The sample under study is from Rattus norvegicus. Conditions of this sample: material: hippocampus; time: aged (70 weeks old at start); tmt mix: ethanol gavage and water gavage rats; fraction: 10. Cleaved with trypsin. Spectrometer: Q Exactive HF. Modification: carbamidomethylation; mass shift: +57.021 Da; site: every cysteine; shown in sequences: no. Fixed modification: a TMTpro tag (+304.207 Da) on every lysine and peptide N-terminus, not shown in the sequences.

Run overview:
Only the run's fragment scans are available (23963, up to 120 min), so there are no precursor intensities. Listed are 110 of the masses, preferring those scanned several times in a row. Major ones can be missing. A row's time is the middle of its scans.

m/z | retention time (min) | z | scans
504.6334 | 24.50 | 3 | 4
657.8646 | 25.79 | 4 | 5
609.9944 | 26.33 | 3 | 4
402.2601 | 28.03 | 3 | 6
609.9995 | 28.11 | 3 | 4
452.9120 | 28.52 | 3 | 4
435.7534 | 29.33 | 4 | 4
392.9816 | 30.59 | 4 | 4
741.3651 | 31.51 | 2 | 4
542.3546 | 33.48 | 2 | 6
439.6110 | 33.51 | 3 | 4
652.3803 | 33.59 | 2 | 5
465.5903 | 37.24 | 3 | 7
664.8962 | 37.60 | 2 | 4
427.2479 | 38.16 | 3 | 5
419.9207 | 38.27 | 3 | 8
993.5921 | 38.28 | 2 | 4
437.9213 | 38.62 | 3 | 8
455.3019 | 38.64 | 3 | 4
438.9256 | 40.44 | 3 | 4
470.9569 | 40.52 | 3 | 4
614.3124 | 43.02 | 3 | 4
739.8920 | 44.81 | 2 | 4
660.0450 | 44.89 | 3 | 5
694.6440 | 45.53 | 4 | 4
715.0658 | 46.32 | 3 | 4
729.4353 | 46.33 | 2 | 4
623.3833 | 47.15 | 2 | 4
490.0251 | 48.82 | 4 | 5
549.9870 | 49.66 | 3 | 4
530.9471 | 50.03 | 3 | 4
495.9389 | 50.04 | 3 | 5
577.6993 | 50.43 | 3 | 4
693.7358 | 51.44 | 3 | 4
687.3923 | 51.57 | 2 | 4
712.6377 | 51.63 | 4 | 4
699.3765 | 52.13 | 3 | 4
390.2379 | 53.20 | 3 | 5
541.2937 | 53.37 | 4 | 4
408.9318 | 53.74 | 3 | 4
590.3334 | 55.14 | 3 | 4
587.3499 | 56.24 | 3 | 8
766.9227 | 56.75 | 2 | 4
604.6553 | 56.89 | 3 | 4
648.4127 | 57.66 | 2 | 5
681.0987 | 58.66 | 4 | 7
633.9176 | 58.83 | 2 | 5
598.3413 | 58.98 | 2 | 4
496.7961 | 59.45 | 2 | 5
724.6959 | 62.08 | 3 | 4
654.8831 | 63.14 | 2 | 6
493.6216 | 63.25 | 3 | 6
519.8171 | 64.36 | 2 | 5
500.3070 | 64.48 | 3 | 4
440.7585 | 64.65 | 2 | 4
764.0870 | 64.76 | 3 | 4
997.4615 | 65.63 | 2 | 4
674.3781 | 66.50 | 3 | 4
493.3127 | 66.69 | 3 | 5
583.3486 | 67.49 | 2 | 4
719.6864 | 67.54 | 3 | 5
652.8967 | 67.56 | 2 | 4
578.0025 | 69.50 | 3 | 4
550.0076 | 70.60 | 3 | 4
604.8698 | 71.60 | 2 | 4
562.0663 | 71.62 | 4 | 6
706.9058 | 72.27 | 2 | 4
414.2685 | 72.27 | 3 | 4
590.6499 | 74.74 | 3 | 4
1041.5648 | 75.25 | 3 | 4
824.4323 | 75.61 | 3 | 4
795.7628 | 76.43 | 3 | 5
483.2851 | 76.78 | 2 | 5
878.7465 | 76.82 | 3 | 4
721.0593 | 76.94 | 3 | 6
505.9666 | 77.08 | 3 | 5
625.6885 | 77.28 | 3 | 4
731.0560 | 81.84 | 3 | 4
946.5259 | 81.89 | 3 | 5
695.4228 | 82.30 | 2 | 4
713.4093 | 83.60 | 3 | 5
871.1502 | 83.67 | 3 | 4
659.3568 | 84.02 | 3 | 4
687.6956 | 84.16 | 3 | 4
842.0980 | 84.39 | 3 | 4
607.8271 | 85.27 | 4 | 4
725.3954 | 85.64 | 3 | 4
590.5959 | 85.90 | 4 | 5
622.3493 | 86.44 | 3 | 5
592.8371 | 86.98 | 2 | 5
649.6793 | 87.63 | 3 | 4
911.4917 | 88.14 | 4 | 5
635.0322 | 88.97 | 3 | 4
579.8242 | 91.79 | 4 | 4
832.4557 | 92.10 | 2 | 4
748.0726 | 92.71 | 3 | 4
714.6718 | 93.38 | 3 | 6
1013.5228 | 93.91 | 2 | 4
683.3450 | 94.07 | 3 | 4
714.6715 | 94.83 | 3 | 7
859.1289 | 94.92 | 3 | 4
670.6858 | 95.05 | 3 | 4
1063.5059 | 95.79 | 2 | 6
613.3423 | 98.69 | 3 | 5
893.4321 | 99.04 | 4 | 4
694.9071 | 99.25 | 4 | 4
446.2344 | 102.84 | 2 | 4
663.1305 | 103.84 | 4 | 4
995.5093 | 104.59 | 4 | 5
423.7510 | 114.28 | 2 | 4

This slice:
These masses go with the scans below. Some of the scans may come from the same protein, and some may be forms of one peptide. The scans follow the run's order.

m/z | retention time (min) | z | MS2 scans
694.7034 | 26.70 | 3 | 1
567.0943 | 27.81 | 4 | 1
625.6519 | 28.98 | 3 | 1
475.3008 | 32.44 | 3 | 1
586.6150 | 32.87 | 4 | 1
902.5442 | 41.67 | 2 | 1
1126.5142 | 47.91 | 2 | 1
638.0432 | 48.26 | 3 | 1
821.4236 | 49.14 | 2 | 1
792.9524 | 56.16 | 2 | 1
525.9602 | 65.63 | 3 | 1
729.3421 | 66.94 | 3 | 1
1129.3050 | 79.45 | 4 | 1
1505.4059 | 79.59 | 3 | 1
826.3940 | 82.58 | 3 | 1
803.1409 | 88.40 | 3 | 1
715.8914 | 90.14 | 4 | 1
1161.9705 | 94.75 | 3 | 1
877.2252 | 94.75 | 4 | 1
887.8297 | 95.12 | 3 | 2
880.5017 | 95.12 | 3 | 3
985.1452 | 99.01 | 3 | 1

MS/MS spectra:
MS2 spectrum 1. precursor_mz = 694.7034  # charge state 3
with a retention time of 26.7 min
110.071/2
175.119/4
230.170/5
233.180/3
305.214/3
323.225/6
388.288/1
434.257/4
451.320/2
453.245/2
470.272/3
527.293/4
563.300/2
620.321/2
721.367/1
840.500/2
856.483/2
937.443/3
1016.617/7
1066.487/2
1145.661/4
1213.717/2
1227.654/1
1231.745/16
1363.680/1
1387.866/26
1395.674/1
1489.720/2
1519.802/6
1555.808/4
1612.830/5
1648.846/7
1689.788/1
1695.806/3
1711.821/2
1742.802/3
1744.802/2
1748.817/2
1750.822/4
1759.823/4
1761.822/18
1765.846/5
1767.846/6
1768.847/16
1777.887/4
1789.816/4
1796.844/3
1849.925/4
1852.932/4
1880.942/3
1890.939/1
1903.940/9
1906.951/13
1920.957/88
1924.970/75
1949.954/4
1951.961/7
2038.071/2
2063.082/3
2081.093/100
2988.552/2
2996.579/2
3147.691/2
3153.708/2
Candidates, best first:
#1 EEGTSEEGKGPPTR (0.90)
Source protein: Microtubule-associated protein 1A (Map1a, P34926)
Annotation: y(1) 175.119; y(4) 470.272; y(5) 527.293; y(7) 1016.617; y(8) 1145.661; y(12) 1519.802; y(13) 1648.846; b(1) 434.257; b(2) 563.300; b(3) 620.321; b(4) 721.367; b(6) 937.443; b(7) 1066.487; b(9) 1555.808; b(10) 1612.830; y(4)-NH3 453.245; cleaved tag 305.214

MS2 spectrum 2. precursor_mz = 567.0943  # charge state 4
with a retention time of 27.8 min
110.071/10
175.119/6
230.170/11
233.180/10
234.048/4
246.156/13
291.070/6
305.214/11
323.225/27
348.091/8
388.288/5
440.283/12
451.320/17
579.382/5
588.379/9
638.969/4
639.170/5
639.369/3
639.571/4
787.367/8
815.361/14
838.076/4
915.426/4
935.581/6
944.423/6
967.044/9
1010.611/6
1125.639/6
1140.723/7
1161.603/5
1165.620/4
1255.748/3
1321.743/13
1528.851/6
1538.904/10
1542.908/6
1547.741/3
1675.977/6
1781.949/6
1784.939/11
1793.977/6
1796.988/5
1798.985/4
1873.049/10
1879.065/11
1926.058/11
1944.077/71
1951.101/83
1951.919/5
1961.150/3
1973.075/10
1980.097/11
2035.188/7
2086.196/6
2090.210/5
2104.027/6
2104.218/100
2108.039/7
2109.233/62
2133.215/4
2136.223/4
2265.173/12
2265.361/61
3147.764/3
Candidates, best first:
#1 KGTDDKEQK (0.90)
Source protein: Microtubule-associated protein 1A (Map1a, P34926)
Annotation: y(1) 451.320; y(2) 579.382; y(4) 1140.723; y(5) 1255.748; y(8) 1528.851; b(4) 1010.611; b(5) 1125.639; precursor 2265.361; cleaved tag 305.214

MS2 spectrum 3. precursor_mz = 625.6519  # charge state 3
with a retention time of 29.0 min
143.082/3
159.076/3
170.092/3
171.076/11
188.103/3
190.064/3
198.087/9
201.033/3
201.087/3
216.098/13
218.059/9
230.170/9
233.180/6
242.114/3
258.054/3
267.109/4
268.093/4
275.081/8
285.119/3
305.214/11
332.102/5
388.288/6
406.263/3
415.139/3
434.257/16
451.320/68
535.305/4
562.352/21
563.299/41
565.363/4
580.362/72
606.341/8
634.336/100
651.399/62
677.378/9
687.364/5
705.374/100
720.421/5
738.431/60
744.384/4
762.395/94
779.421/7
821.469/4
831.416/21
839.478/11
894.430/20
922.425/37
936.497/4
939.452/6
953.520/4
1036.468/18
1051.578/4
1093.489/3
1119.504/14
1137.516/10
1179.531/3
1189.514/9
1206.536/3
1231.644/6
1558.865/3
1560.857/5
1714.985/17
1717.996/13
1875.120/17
Candidates, best first:
#1 EEAAGCNTSAEK (0.99)
Source protein: Microtubule-associated protein 1A (Map1a, P34926)
Annotation: y(1) 451.320; y(2) 580.362; y(3) 651.399; y(4) 738.431; y(5) 839.478; y(6) 953.520; b(1) 434.257; b(2) 563.299; b(3) 634.336; b(4) 705.374; b(5) 762.395; b(6) 922.425; b(7) 1036.468; b(8) 1137.516; y(2)-H2O 562.352; y(4)-H2O 720.421; y(5)-H2O 821.469; y(6)-NH3 936.497; b(4)-H2O 687.364; b(5)-H2O 744.384; b(8)-H2O 1119.504; b(9)-H2O 1206.536; a(1) 406.263; a(2) 535.305; a(3) 606.341; a(4) 677.378; a(6) 894.430; internal-AA 143.082; internal-SA 159.076; internal-NT-CO 188.103; internal-GC-CO 190.064; internal-NT-H2O 198.087; internal-EA 201.087; internal-NT 216.098; internal-GC 218.059; internal-CN 275.081; internal-GCN 332.102; cleaved tag 305.214

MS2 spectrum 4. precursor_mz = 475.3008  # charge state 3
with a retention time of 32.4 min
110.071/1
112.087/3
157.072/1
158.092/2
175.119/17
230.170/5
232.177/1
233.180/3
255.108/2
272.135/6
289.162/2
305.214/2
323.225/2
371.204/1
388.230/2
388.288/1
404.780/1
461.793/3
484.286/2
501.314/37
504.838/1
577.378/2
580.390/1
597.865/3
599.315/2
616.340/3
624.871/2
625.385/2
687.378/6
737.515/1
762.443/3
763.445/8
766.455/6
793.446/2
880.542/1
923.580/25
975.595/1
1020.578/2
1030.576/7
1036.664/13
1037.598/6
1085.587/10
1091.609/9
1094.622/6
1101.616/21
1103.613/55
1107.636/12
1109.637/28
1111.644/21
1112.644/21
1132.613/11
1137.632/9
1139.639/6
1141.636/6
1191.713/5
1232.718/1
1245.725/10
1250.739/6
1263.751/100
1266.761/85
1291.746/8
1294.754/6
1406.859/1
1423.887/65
Candidates, best first:
#1 KADLVNR (0.99)
Source protein: Programmed cell death 6-interacting protein (Pdcd6ip, Q9QZA2)
Annotation: y(1) 175.119; y(2) 289.162; y(3) 388.230; y(4) 501.314; y(5) 616.340; y(6) 687.378; b(1) 737.515; b(2) 2+ 404.780; b(3) 923.580; b(4) 1036.664; b(6) 2+ 625.385; y(1)-NH3 158.092; y(2)-NH3 272.135; y(3)-NH3 371.204; y(4)-NH3 484.286; y(5)-NH3 599.315; precursor 1423.887; R-NH3 immonium 112.087; cleaved tag 305.214

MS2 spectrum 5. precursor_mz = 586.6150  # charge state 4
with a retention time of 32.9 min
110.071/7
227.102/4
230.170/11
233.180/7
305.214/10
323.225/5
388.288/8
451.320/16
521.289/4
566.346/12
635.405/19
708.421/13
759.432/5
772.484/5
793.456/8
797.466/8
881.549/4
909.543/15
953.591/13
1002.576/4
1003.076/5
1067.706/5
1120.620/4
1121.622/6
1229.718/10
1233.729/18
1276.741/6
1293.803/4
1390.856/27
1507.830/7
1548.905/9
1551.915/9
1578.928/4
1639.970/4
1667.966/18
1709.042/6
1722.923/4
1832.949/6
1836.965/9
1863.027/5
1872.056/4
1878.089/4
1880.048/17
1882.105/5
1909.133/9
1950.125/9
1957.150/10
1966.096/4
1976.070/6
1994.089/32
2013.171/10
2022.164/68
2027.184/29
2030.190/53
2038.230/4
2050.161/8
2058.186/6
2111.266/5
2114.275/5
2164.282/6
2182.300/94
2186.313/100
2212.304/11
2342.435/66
Candidates, best first:
#1 SEKPPEKPSK (0.90)
Source protein: Microtubule-associated protein 1A (Map1a, P34926)
Annotation: y(1) 451.320; y(3) 635.405; y(4) 1067.706; y(6) 1293.803; y(7) 1390.856; b(2) 521.289; b(3) 953.591; b(6) 1276.741; b(7) 1709.042; cleaved tag 305.214

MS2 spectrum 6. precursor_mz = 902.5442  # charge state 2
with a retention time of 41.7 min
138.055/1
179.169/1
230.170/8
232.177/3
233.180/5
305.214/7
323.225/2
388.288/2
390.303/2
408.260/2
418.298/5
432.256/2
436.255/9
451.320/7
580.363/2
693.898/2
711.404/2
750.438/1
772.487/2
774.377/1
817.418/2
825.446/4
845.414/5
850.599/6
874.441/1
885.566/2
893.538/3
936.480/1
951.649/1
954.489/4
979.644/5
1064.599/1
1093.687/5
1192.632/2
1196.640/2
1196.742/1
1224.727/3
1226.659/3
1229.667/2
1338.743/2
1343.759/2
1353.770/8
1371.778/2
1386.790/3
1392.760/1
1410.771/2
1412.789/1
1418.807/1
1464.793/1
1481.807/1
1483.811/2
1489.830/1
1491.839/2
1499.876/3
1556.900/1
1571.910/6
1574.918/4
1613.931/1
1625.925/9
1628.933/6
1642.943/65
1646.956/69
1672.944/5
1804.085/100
Candidates, best first:
#1 LKENMEK (0.50)
#2 IKENMEK (0.50)
Source protein: Unconventional myosin-XVIIIa (Myo18a, D3ZFD0)
Annotation (best match): y(1) 451.320; y(2) 580.363; y(3) 711.404; y(4) 825.446; y(5) 954.489; y(6) 1386.790; y(6) 2+ 693.898; b(1) 418.298; b(2) 850.599; b(3) 979.644; b(4) 1093.687; b(5) 1224.727; b(6) 1353.770; y(5)-H2O 936.480; a(1) 390.303; a(3) 951.649; precursor-H2O 2+ 893.538; precursor 1804.085; cleaved tag 305.214

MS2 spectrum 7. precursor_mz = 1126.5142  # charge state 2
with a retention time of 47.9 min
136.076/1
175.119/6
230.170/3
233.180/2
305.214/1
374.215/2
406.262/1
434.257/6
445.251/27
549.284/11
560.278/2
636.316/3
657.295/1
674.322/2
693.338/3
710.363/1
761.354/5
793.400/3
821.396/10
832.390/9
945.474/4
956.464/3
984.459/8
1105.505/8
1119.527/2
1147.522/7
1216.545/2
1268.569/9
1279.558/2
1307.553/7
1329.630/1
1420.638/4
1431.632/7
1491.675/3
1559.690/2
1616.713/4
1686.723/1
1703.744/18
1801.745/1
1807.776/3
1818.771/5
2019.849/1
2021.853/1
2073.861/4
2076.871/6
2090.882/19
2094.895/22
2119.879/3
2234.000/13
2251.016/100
Candidates, best first:
#1 EDSGQYYCIASNDAGAAR (0.99)
Source protein: Junctional adhesion molecule C (Jam3, Q68FQ2)
Annotation: y(1) 175.119; y(4) 374.215; y(5) 445.251; y(6) 560.278; y(7) 674.322; y(8) 761.354; y(9) 832.390; y(10) 945.474; y(11) 1105.505; y(12) 1268.569; y(13) 1431.632; y(14) 1559.690; y(15) 1616.713; y(16) 1703.744; y(17) 1818.771; b(1) 434.257; b(2) 549.284; b(3) 636.316; b(4) 693.338; b(5) 821.396; b(6) 984.459; b(7) 1147.522; b(8) 1307.553; b(9) 1420.638; b(10) 1491.675; b(13) 1807.776; y(7)-NH3 657.295; y(16)-NH3 1686.723; y(17)-NH3 1801.745; a(1) 406.262; a(5) 793.400; a(6) 956.464; a(7) 1119.527; a(8) 1279.558; Y immonium 136.076; cleaved tag 305.214

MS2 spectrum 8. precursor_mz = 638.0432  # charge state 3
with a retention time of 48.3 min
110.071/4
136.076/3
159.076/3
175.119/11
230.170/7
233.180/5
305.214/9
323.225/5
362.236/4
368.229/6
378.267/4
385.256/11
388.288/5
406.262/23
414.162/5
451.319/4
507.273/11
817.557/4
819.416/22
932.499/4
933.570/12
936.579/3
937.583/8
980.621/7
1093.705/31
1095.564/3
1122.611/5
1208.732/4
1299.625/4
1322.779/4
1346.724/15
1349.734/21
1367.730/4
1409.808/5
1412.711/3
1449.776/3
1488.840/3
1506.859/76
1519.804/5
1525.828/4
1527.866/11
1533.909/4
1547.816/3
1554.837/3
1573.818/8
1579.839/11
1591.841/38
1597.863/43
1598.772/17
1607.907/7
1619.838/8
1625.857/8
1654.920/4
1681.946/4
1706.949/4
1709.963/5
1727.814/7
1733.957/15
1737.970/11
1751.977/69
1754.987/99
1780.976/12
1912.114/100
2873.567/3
Candidates, best first:
#1 TPSNDLYKPLR (0.99)
Source protein: Programmed cell death 6-interacting protein (Pdcd6ip, Q9QZA2)
Annotation: y(1) 175.119; y(3) 385.256; y(4) 817.557; y(5) 980.621; y(6) 1093.705; y(7) 1208.732; y(8) 1322.779; y(9) 1409.808; y(10) 1506.859; b(1) 406.262; b(5) 819.416; b(6) 932.499; b(7) 1095.564; b(8) 1527.866; y(3)-NH3 368.229; y(10)-H2O 1488.840; a(1) 378.267; precursor 1912.114; internal-PSND 414.162; Y immonium 136.076; cleaved tag 305.214

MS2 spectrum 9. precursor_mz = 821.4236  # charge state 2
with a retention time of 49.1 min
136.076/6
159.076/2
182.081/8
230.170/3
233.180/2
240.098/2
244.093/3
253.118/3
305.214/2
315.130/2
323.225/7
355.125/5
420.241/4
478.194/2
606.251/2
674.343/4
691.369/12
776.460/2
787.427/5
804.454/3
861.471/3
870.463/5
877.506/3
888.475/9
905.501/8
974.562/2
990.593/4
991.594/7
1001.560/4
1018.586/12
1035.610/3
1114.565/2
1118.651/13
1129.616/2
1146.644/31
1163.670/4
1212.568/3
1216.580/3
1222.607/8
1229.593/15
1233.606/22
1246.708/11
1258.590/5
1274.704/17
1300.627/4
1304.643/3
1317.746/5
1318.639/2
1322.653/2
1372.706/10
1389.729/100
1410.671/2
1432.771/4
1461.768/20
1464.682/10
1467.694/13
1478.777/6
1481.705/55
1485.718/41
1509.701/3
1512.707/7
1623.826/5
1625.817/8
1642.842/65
Candidates, best first:
#1 DRDITLQQDAY (0.99)
Source protein: Microtubule-associated protein 1A (Map1a, P34926)
Annotation: y(1) 182.081; y(2) 253.118; y(10) 1222.607; b(1) 420.241; b(3) 691.369; b(4) 804.454; b(5) 905.501; b(6) 1018.586; b(7) 1146.644; b(8) 1274.704; b(9) 1389.729; y(4)-H2O 478.194; y(5)-H2O 606.251; b(3)-NH3 674.343; b(4)-NH3 787.427; b(5)-NH3 888.475; b(6)-NH3 1001.560; b(7)-NH3 1129.616; b(9)-NH3 1372.706; a(4) 776.460; a(5) 877.506; a(6) 990.593; a(7) 1118.651; a(8) 1246.708; internal-QDA 315.130; Y immonium 136.076; cleaved tag 305.214

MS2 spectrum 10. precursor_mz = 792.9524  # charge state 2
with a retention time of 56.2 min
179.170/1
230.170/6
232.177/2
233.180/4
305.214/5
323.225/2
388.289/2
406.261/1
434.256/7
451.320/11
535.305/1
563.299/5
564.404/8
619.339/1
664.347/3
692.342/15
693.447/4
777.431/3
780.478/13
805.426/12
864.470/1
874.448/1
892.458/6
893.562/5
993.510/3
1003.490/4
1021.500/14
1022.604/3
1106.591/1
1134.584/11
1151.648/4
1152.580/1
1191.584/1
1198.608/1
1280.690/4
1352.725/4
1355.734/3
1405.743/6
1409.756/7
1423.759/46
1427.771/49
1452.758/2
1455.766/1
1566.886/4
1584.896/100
Candidates, best first:
#1 EEEISELK (0.99)
Source protein: PTPRF interacting protein alpha 2 (Ppfia2, A0A8I6AM56)
Annotation: y(1) 451.320; y(2) 564.404; y(3) 693.447; y(4) 780.478; y(5) 893.562; y(6) 1022.604; y(7) 1151.648; b(1) 434.256; b(2) 563.299; b(3) 692.342; b(4) 805.426; b(5) 892.458; b(6) 1021.500; b(7) 1134.584; b(5)-H2O 874.448; b(6)-H2O 1003.490; a(1) 406.261; a(2) 535.305; a(3) 664.347; a(4) 777.431; a(6) 993.510; a(7) 1106.591; precursor 1584.896; cleaved tag 305.214

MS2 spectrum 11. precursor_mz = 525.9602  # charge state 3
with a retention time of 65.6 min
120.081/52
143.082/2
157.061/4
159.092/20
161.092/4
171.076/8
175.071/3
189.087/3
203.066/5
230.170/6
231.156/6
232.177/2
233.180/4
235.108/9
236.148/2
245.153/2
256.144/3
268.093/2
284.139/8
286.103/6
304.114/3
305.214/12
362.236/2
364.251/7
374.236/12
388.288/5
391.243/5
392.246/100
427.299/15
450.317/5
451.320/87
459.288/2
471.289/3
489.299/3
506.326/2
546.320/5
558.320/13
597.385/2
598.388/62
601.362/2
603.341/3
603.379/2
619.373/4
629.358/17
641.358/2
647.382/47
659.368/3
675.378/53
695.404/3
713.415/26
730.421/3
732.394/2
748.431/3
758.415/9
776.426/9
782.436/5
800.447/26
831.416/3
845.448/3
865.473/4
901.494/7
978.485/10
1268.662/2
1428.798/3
Candidates, best first:
#1 SPWTSDFK (0.99)
Source protein: Microtubule-associated protein 1A (Map1a, P34926)
Annotation: y(1) 451.320; y(2) 598.388; y(3) 713.415; y(4) 800.447; y(5) 901.494; b(1) 392.246; b(2) 489.299; b(3) 675.378; b(4) 776.426; b(6) 978.485; y(3)-H2O 695.404; y(4)-H2O 782.436; b(2)-H2O 471.289; b(4)-H2O 758.415; b(5)-H2O 845.448; a(1) 364.251; a(3) 647.382; a(4) 748.431; internal-TS-CO 161.092; internal-TS-H2O 171.076; internal-SD-CO 175.071; internal-TS 189.087; internal-SD 203.066; internal-PW-CO 256.144; internal-PW 284.139; internal-TSD-H2O 286.103; internal-TSD 304.114; F immonium 120.081; W immonium 159.092; cleaved tag 305.214

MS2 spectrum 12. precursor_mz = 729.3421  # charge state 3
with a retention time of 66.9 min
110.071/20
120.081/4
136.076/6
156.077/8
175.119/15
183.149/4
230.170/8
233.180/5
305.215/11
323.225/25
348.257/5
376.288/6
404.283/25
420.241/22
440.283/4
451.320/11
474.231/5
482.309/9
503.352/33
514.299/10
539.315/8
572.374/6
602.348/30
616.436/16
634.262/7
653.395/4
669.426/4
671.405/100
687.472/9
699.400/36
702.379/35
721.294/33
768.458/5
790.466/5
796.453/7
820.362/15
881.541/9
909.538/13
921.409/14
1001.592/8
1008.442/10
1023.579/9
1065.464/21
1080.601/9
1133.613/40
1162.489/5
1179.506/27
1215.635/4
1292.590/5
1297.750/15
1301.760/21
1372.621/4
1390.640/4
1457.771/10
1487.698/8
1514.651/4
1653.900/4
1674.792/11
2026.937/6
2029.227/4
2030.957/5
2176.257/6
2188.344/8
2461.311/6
Candidates, best first:
#1 DLS[Phospho]PPLNGSTVSCSPDR (0.98)
Source protein: Microtubule-associated protein 1A (Map1a, P34926)
Annotation: y(1) 175.119; y(4) 474.231; y(5) 634.262; y(6) 721.294; y(7) 820.362; y(8) 921.409; y(9) 1008.442; y(10) 1065.464; y(11) 1179.506; y(12) 1292.590; b(1) 420.241; y(11)-NH3 1162.489; y(13)-NH3 1372.621; b(3)-H3PO4 602.348; b(4)-H3PO4 699.400; b(5)-H3PO4 796.453; b(6)-H3PO4 909.538; b(7)-H3PO4 1023.579; b(8)-H3PO4 1080.601; cleaved tag 305.215

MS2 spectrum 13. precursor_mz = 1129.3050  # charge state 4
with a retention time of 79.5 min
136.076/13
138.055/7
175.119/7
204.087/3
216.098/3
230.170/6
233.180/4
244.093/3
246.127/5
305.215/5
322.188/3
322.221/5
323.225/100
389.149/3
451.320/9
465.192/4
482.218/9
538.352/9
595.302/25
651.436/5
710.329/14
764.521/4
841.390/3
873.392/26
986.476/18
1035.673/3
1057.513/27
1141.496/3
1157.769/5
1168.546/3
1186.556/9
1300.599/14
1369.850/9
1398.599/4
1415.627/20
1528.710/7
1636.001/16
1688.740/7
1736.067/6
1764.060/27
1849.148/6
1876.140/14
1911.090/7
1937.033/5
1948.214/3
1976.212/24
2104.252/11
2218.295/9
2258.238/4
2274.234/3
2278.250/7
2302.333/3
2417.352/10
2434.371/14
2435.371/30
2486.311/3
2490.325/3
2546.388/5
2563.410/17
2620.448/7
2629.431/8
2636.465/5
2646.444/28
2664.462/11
Candidates, best first:
#1 YDEEGGGEEDQDYDLSQLQQPDTVEPDAIKPVGIR (0.60)
Source protein: Cadherin-2 (Cdh2, A6J2E5), if the peptide is right
Annotation: y(1) 175.119; y(8) 1157.769; y(10) 1369.850; y(15) 1911.090; b(4) 841.390; b(8) 1141.496; Y immonium 136.076; cleaved tag 305.215

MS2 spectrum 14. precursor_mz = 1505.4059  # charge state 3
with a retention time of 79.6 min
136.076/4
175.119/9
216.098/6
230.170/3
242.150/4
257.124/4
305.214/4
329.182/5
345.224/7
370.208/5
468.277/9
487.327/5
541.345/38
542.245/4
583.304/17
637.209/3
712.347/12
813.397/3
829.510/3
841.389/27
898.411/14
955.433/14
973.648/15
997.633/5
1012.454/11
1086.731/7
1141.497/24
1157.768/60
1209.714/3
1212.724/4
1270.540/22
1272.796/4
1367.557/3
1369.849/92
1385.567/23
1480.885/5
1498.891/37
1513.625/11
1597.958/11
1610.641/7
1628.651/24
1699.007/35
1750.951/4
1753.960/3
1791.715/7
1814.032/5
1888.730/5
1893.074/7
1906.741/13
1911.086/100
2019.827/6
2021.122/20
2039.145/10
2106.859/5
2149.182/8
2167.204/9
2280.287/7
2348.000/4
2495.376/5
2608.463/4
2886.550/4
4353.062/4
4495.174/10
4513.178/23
Candidates, best first:
#1 YDEEGGGEEDQDYDLSQLQQPDTVEPDAIKPVGIR (0.99)
Source protein: Cadherin-2 (Cdh2, A6J2E5)
Annotation: y(1) 175.119; y(3) 345.224; y(5) 541.345; y(6) 973.648; y(6) 2+ 487.327; y(7) 1086.731; y(8) 1157.768; y(9) 1272.796; y(10) 1369.849; y(11) 1498.891; y(12) 1597.958; y(13) 1699.007; y(14) 1814.032; y(15) 1911.086; y(16) 2039.145; y(17) 2167.204; y(18) 2280.287; y(20) 2495.376; y(21) 2608.463; y(23) 2886.550; b(1) 468.277; b(2) 583.304; b(3) 712.347; b(4) 841.389; b(5) 898.411; b(6) 955.433; b(7) 1012.454; b(8) 1141.497; b(9) 1270.540; b(10) 1385.567; b(11) 1513.625; b(12) 1628.651; b(13) 1791.715; b(14) 1906.741; b(15) 2019.827; b(16) 2106.859; b(18) 2348.000; y(11)-H2O 1480.885; y(15)-H2O 1893.074; y(16)-H2O 2021.122; y(17)-H2O 2149.182; b(10)-H2O 1367.557; b(12)-H2O 1610.641; b(14)-H2O 1888.730; a(4) 813.397; internal-SQ 216.098; internal-QL 242.150; internal-QQ 257.124; internal-LSQ 329.182; internal-QLQ 370.208; internal-PDTVE 542.245; internal-PDAIK 829.510; Y immonium 136.076; cleaved tag 305.214

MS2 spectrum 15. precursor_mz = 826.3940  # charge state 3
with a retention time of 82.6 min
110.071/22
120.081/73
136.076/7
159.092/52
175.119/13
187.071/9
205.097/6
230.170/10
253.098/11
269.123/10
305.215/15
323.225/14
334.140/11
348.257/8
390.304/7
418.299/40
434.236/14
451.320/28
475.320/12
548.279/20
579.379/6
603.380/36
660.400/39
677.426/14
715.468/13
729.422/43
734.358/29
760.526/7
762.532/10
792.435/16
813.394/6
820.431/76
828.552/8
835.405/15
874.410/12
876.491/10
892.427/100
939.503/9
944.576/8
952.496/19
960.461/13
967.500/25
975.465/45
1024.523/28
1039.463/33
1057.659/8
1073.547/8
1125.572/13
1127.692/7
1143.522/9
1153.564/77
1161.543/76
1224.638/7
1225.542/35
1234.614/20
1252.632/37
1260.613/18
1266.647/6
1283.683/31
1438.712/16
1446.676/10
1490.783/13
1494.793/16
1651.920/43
Candidates, best first:
#1 LGQGCFGEVWM[Oxidation]GTWNGTTR (0.99)
Source protein: Proto-oncogene tyrosine-protein kinase Src (Src, Q9WUD9)
Annotation: y(1) 175.119; y(4) 434.236; y(5) 548.279; y(6) 734.358; y(7) 835.405; y(8) 892.427; y(9) 1039.463; y(10) 1225.542; b(1) 418.299; b(2) 475.320; b(3) 603.380; b(4) 660.400; b(5) 820.431; b(6) 967.500; b(7) 1024.523; b(8) 1153.564; b(9) 1252.632; b(10) 1438.712; y(8)-H2O 874.410; y(9)-CH4SO 975.465; y(10)-CH4SO 1161.543; y(11)-CH4SO 1260.613; y(13)-CH4SO 1446.676; b(9)-H2O 1234.614; a(1) 390.304; a(5) 792.435; a(6) 939.503; a(8) 1125.572; a(9) 1224.638; internal-GE 187.071; internal-FG 205.097; internal-FGE 334.140; F immonium 120.081; W immonium 159.092; cleaved tag 305.215

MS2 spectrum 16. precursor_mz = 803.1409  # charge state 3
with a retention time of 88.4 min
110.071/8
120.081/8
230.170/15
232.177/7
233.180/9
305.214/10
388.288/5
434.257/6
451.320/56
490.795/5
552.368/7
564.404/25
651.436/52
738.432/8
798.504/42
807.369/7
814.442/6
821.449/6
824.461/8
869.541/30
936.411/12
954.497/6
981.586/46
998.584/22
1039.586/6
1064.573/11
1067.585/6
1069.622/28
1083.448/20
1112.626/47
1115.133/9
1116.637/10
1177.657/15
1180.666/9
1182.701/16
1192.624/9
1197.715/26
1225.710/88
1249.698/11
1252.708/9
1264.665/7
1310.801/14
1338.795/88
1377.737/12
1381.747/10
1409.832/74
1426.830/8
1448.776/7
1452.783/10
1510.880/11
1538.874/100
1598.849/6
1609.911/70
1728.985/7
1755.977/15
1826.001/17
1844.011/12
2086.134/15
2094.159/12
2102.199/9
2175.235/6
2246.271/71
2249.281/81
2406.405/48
Candidates, best first:
#1 EKDMLLAEAFSLK (0.99)
Source protein: Unconventional myosin-XVIIIa (Myo18a, D3ZFD0)
Annotation: y(1) 451.320; y(2) 564.404; y(3) 651.436; y(4) 798.504; y(5) 869.541; y(6) 998.584; y(7) 1069.622; y(8) 1182.701; y(10) 1426.830; b(1) 434.257; b(3) 981.586; b(4) 1112.626; b(5) 1225.710; b(6) 1338.795; b(7) 1409.832; b(8) 1538.874; b(9) 1609.911; b(11) 1844.011; y(6)-H2O 2+ 490.795; b(11)-H2O 1826.001; a(5) 1197.715; a(6) 1310.801; a(8) 1510.880; F immonium 120.081; cleaved tag 305.214

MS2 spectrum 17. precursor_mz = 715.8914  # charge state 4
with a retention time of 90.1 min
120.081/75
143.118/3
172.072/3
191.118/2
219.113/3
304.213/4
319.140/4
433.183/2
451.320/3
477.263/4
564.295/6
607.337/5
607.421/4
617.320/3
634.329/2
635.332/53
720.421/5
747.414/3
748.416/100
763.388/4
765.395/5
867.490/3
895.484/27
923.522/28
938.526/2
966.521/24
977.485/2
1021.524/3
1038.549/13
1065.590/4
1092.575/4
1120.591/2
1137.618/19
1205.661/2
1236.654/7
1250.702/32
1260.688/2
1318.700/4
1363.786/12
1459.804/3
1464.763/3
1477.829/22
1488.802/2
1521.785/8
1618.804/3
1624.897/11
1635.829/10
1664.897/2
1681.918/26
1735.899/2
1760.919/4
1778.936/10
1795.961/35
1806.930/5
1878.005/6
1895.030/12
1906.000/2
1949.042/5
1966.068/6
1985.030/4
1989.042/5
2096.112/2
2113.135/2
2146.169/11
Candidates, best first:
#1 GDSALFAVNGFNILVDGGSDRK (0.99)
Source protein: Microtubule-associated protein 1A (Map1a, P34926)
Annotation: y(1) 451.320; y(2) 607.421; y(2) 2+ 304.213; y(6) 923.522; y(7) 1038.549; y(8) 1137.618; y(9) 1250.702; y(10) 1363.786; y(11) 1477.829; y(12) 1624.897; y(13) 1681.918; y(14) 1795.961; y(15) 1895.030; y(16) 1966.068; y(17) 2113.135; b(2) 477.263; b(3) 564.295; b(4) 635.332; b(5) 748.416; b(6) 895.484; b(7) 966.521; b(8) 1065.590; b(10) 1236.654; y(7)-NH3 1021.524; y(8)-NH3 1120.591; y(13)-NH3 1664.897; y(14)-NH3 1778.936; y(15)-NH3 1878.005; y(16)-NH3 1949.042; y(17)-NH3 2096.112; b(4)-H2O 617.320; a(4) 607.337; a(5) 720.421; a(6) 867.490; a(7) 938.526; internal-NG 172.072; internal-FA-CO 191.118; internal-FA 219.113; internal-NGF 319.140; internal-NGFN 433.183; F immonium 120.081

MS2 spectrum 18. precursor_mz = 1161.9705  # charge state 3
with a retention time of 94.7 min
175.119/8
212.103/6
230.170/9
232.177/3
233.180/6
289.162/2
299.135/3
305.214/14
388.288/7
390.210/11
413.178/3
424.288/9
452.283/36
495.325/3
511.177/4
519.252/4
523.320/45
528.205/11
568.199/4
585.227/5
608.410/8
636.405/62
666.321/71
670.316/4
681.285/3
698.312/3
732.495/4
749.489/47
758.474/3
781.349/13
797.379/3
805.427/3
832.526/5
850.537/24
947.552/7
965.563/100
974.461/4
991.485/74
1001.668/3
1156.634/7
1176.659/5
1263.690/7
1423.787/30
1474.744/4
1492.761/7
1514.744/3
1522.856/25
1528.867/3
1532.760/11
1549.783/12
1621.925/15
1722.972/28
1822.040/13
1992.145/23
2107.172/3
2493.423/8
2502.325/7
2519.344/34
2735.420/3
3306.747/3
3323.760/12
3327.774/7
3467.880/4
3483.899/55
Candidates, best first:
#1 FAILTDPNSNDGLVTVVKPIDFETNR (0.99)
Source protein: Cadherin-2 (Cdh2, A6J2E5)
Annotation: y(1) 175.119; y(2) 289.162; y(3) 390.210; y(4) 519.252; y(5) 666.321; y(6) 781.349; y(8) 991.485; y(9) 1423.787; y(10) 1522.856; y(11) 1621.925; y(12) 1722.972; y(13) 1822.040; y(15) 1992.145; y(16) 2107.172; y(20) 2519.344; y(22) 2735.420; b(1) 452.283; b(2) 523.320; b(3) 636.405; b(4) 749.489; b(5) 850.537; b(6) 965.563; b(8) 1176.659; b(9) 1263.690; b(11) 1492.761; b(12) 1549.783; b(18) 2493.423; y(8)-NH3 974.461; y(20)-NH3 2502.325; b(5)-H2O 832.526; b(6)-H2O 947.552; b(11)-H2O 1474.744; b(12)-NH3 1532.760; a(1) 424.288; a(2) 495.325; a(3) 608.410; precursor 3483.899; internal-PN 212.103; internal-PNS 299.135; internal-PNSN 413.178; internal-PNSND 528.205; internal-PNSNDG 585.227; internal-TVVK 732.495; internal-KPID 758.474; cleaved tag 305.214

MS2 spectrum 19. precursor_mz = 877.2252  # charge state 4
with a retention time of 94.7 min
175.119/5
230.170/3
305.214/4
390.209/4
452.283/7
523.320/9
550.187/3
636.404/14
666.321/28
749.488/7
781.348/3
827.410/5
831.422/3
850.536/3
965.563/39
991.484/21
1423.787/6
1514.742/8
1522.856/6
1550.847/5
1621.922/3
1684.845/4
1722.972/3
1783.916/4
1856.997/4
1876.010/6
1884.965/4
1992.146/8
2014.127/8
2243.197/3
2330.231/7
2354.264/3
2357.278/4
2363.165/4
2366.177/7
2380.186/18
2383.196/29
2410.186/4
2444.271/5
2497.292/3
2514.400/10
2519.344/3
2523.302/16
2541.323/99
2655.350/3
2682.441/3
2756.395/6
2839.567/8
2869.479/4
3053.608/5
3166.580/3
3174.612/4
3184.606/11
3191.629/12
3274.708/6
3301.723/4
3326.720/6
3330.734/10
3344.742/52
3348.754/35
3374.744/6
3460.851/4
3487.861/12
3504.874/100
Against scan 18, the neutral mass is about 21.98 Da heavier. Shared peaks include that scan's y(5), y(6), y(8), y(9), y(10), y(11), y(12) and y(15). Shifted by that mass: that scan's b(11) to 1514.742, y(20) to 2541.323.
Candidates, best first:
#1 FAILTDPNSNDGLVTVVKPIDFETNR and a sodium ion in place of a proton (+21.982 Da), position not fixed by the fragments (0.90)
Source protein: Cadherin-2 (Cdh2, A6J2E5)
Annotation: y(1) 175.119; y(3) 390.209; y(5) 666.321; y(6) 781.348; y(8) 991.484; y(9) 1423.787; y(10) 1522.856; y(11) 1621.922; y(12) 1722.972; y(15) 1992.146; y(17) 2243.197; y(18) 2330.231; y(19) 2444.271; y(20) 2541.323; b(1) 452.283; b(2) 523.320; b(3) 636.404; b(4) 749.488; b(5) 850.536; b(6) 965.563; b(11) 1514.742; b(13) 1684.845; b(14) 1783.916; b(15) 1884.965; y(20)-H2O 2523.302; internal-PNSND[Cation:Na] 550.187; cleaved tag 305.214

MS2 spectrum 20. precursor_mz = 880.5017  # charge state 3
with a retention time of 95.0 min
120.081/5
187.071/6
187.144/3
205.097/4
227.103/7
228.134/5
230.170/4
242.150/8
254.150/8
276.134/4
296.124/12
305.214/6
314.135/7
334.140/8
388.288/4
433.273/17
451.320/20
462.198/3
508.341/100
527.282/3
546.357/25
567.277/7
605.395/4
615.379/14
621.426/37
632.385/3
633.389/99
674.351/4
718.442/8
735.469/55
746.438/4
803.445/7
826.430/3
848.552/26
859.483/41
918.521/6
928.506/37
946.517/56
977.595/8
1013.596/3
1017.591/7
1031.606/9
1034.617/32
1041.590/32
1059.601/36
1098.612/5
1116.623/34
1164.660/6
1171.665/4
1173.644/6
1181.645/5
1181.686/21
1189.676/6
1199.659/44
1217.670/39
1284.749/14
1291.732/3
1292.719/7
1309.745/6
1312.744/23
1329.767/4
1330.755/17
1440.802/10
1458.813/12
Candidates, best first:
#1 QLSPESLGTLQFGELNLGK (0.99)
Source protein: Microtubule-associated protein 1A (Map1a, P34926)
Annotation: y(1) 451.320; y(2) 508.341; y(3) 621.426; y(4) 735.469; y(5) 848.552; y(6) 977.595; y(7) 1034.617; y(8) 1181.686; y(9) 1309.745; b(1) 433.273; b(2) 546.357; b(3) 633.389; b(5) 859.483; b(6) 946.517; b(7) 1059.601; b(8) 1116.623; b(9) 1217.670; b(10) 1330.755; b(11) 1458.813; y(4)-NH3 718.442; y(7)-NH3 1017.591; y(8)-NH3 1164.660; y(9)-H2O 1291.732; y(9)-NH3 1292.719; b(3)-H2O 615.379; b(6)-H2O 928.506; b(7)-H2O 1041.590; b(8)-H2O 1098.612; b(9)-H2O 1199.659; b(10)-H2O 1312.744; b(11)-H2O 1440.802; a(3) 605.395; a(6) 918.521; a(7) 1031.606; a(9) 1189.676; internal-GE 187.071; internal-FG 205.097; internal-PE 227.103; internal-LN 228.134; internal-LQ 242.150; internal-QF 276.134; internal-SPE-H2O 296.124; internal-SPE 314.135; internal-FGE 334.140; internal-QFGE 462.198; F immonium 120.081; cleaved tag 305.214

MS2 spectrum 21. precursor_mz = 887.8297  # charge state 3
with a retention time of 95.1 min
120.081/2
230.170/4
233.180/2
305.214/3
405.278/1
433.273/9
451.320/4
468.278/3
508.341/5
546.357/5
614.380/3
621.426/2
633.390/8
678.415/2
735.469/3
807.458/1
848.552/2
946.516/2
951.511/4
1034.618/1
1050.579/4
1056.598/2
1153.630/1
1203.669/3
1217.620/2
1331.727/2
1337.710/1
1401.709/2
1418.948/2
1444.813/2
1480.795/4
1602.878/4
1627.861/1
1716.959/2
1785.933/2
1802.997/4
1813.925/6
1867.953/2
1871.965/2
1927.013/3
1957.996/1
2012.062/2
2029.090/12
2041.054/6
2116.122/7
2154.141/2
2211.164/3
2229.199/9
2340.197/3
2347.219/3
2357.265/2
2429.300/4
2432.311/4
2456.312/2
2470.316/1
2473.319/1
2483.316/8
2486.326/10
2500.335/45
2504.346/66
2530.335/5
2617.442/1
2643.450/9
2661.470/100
Against scan 20, the neutral mass is about 21.98 Da heavier. The peaks in common include scan 20's b(2), b(3), b(6), y(1), y(2), y(3), y(4) and y(5). Shifted by that mass: that scan's y(7) to 1056.598, y(8) to 1203.669, y(9) to 1331.727.
Candidates, best first:
#1 QLSPESLGTLQFGELNLGK plus a sodium ion in place of a proton (+21.982 Da), site not determined (0.90)
Source protein: Microtubule-associated protein 1A (Map1a, P34926)
Annotation: y(1) 451.320; y(2) 508.341; y(3) 621.426; y(4) 735.469; y(5) 848.552; y(7) 1056.598; y(8) 1203.669; y(9) 1331.727; y(10) 1444.813; y(12) 1602.878; y(14) 1802.997; y(16) 2029.090; y(17) 2116.122; y(18) 2229.199; b(1) 433.273; b(2) 546.357; b(3) 633.390; b(6) 946.516; b(14) 1813.925; b(15) 1927.013; b(16) 2041.054; b(17) 2154.141; b(18) 2211.164; y(16)-NH3 2012.062; a(1) 405.278; a(14) 1785.933; precursor 2661.470; F immonium 120.081; cleaved tag 305.214

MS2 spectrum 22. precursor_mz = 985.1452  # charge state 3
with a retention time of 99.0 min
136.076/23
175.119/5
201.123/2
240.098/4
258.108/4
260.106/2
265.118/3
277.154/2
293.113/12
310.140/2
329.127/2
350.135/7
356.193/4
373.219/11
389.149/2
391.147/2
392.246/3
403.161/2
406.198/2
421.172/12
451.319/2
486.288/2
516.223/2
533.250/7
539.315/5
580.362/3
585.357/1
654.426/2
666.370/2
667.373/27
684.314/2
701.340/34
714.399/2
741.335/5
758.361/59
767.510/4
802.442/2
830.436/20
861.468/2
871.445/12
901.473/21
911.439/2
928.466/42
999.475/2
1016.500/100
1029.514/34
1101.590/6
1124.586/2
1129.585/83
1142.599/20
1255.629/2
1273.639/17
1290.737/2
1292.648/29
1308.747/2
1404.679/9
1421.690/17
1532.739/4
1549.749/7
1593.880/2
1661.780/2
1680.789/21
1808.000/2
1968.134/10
Candidates, best first:
#1 SFQYADIYEQMMLTGLGPACPTR (0.99)
Source protein: Microtubule-associated protein 1A (Map1a, P34926)
Annotation: y(1) 175.119; y(3) 373.219; y(4) 533.250; y(6) 701.340; y(7) 758.361; y(8) 871.445; y(9) 928.466; y(10) 1029.514; y(11) 1142.599; y(12) 1273.639; y(13) 1404.679; y(14) 1532.739; y(15) 1661.780; b(1) 392.246; b(2) 539.315; b(3) 667.373; b(4) 830.436; b(5) 901.473; b(6) 1016.500; b(7) 1129.585; b(8) 1292.648; b(9) 1421.690; b(10) 1549.749; b(11) 1680.789; y(3)-NH3 356.193; y(4)-NH3 516.223; y(6)-NH3 684.314; y(7)-NH3 741.335; y(9)-NH3 911.439; y(11)-H2O 1124.586; y(12)-H2O 1255.629; b(6)-NH3 999.475; a(4) 802.442; a(7) 1101.590; internal-EQ-H2O 240.098; internal-EQ 258.108; internal-QM 260.106; internal-YE-CO 265.118; internal-IY 277.154; internal-YE 293.113; internal-PAC 329.127; internal-YAD 350.135; internal-EQM 389.149; internal-QMM 391.147; internal-YEQ-H2O 403.161; internal-IYE 406.198; internal-YEQ 421.172; Y immonium 136.076

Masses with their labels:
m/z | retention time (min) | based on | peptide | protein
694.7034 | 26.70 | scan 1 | EEGTSEEGKGPPTR | Map1a
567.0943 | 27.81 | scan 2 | KGTDDKEQK | Map1a
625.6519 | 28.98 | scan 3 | EEAAGCNTSAEK | Map1a
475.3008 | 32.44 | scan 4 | KADLVNR | Pdcd6ip
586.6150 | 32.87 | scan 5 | SEKPPEKPSK | Map1a
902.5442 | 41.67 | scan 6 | LKENMEK (I or L uncertain) | Myo18a
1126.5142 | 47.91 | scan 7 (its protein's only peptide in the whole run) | EDSGQYYCIASNDAGAAR | Jam3 (rests on one peptide)
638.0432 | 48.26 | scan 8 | TPSNDLYKPLR | Pdcd6ip
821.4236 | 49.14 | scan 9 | DRDITLQQDAY | Map1a
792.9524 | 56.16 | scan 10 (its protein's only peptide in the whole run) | EEEISELK | Ppfia2 (rests on one peptide)
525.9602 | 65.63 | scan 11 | SPWTSDFK | Map1a
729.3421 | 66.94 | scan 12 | DLS[Phospho]PPLNGSTVSCSPDR | Map1a
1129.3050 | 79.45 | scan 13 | YDEEGGGEEDQDYDLSQLQQPDTVEPDAIKPVGIR (uncertain) | Cdh2, if the peptide is right
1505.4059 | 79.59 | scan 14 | YDEEGGGEEDQDYDLSQLQQPDTVEPDAIKPVGIR | Cdh2
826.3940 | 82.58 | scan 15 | LGQGCFGEVWM[Oxidation]GTWNGTTR | Src
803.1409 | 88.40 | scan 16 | EKDMLLAEAFSLK | Myo18a
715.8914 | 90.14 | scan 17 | GDSALFAVNGFNILVDGGSDRK | Map1a
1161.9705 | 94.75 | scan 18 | FAILTDPNSNDGLVTVVKPIDFETNR | Cdh2
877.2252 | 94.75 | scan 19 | FAILTDPNSNDGLVTVVKPIDFETNR, carrying a sodium ion in place of a proton (+21.982 Da) at an undetermined site | Cdh2
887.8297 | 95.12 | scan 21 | QLSPESLGTLQFGELNLGK with a sodium ion in place of a proton (+21.982 Da); the site is not settled | Map1a
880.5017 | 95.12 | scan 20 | QLSPESLGTLQFGELNLGK | Map1a
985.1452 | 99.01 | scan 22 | SFQYADIYEQMMLTGLGPACPTR | Map1a

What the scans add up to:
- Scans 1, 2, 3, 5, 9, 11, 12, 17, 20, 21 and 22: 10 peptides of Microtubule-associated protein 1A (Map1a, P34926). These scans cover residues 48-69, 367-376, 1047-1060, 1204-1222, 1492-1500, 1653-1663, 1715-1722, 1930-1952, 1970-1981 and 2041-2057 of its 2774 residues.
- Scans 4 and 8: 2 peptides of Programmed cell death 6-interacting protein (Pdcd6ip, Q9QZA2). These scans cover residues 379-385 and 484-494 of its 873 residues.
- Scans 6 and 16: 2 peptides of Unconventional myosin-XVIIIa (Myo18a, D3ZFD0). These scans cover residues 1477-1489 and 1838-1844 of its 2044 residues.
- Scans 14, 18 and 19: 2 peptides of Cadherin-2 (Cdh2, A6J2E5). These scans cover residues 431-456 and 773-807 of its 906 residues. Scan 13 may belong here too.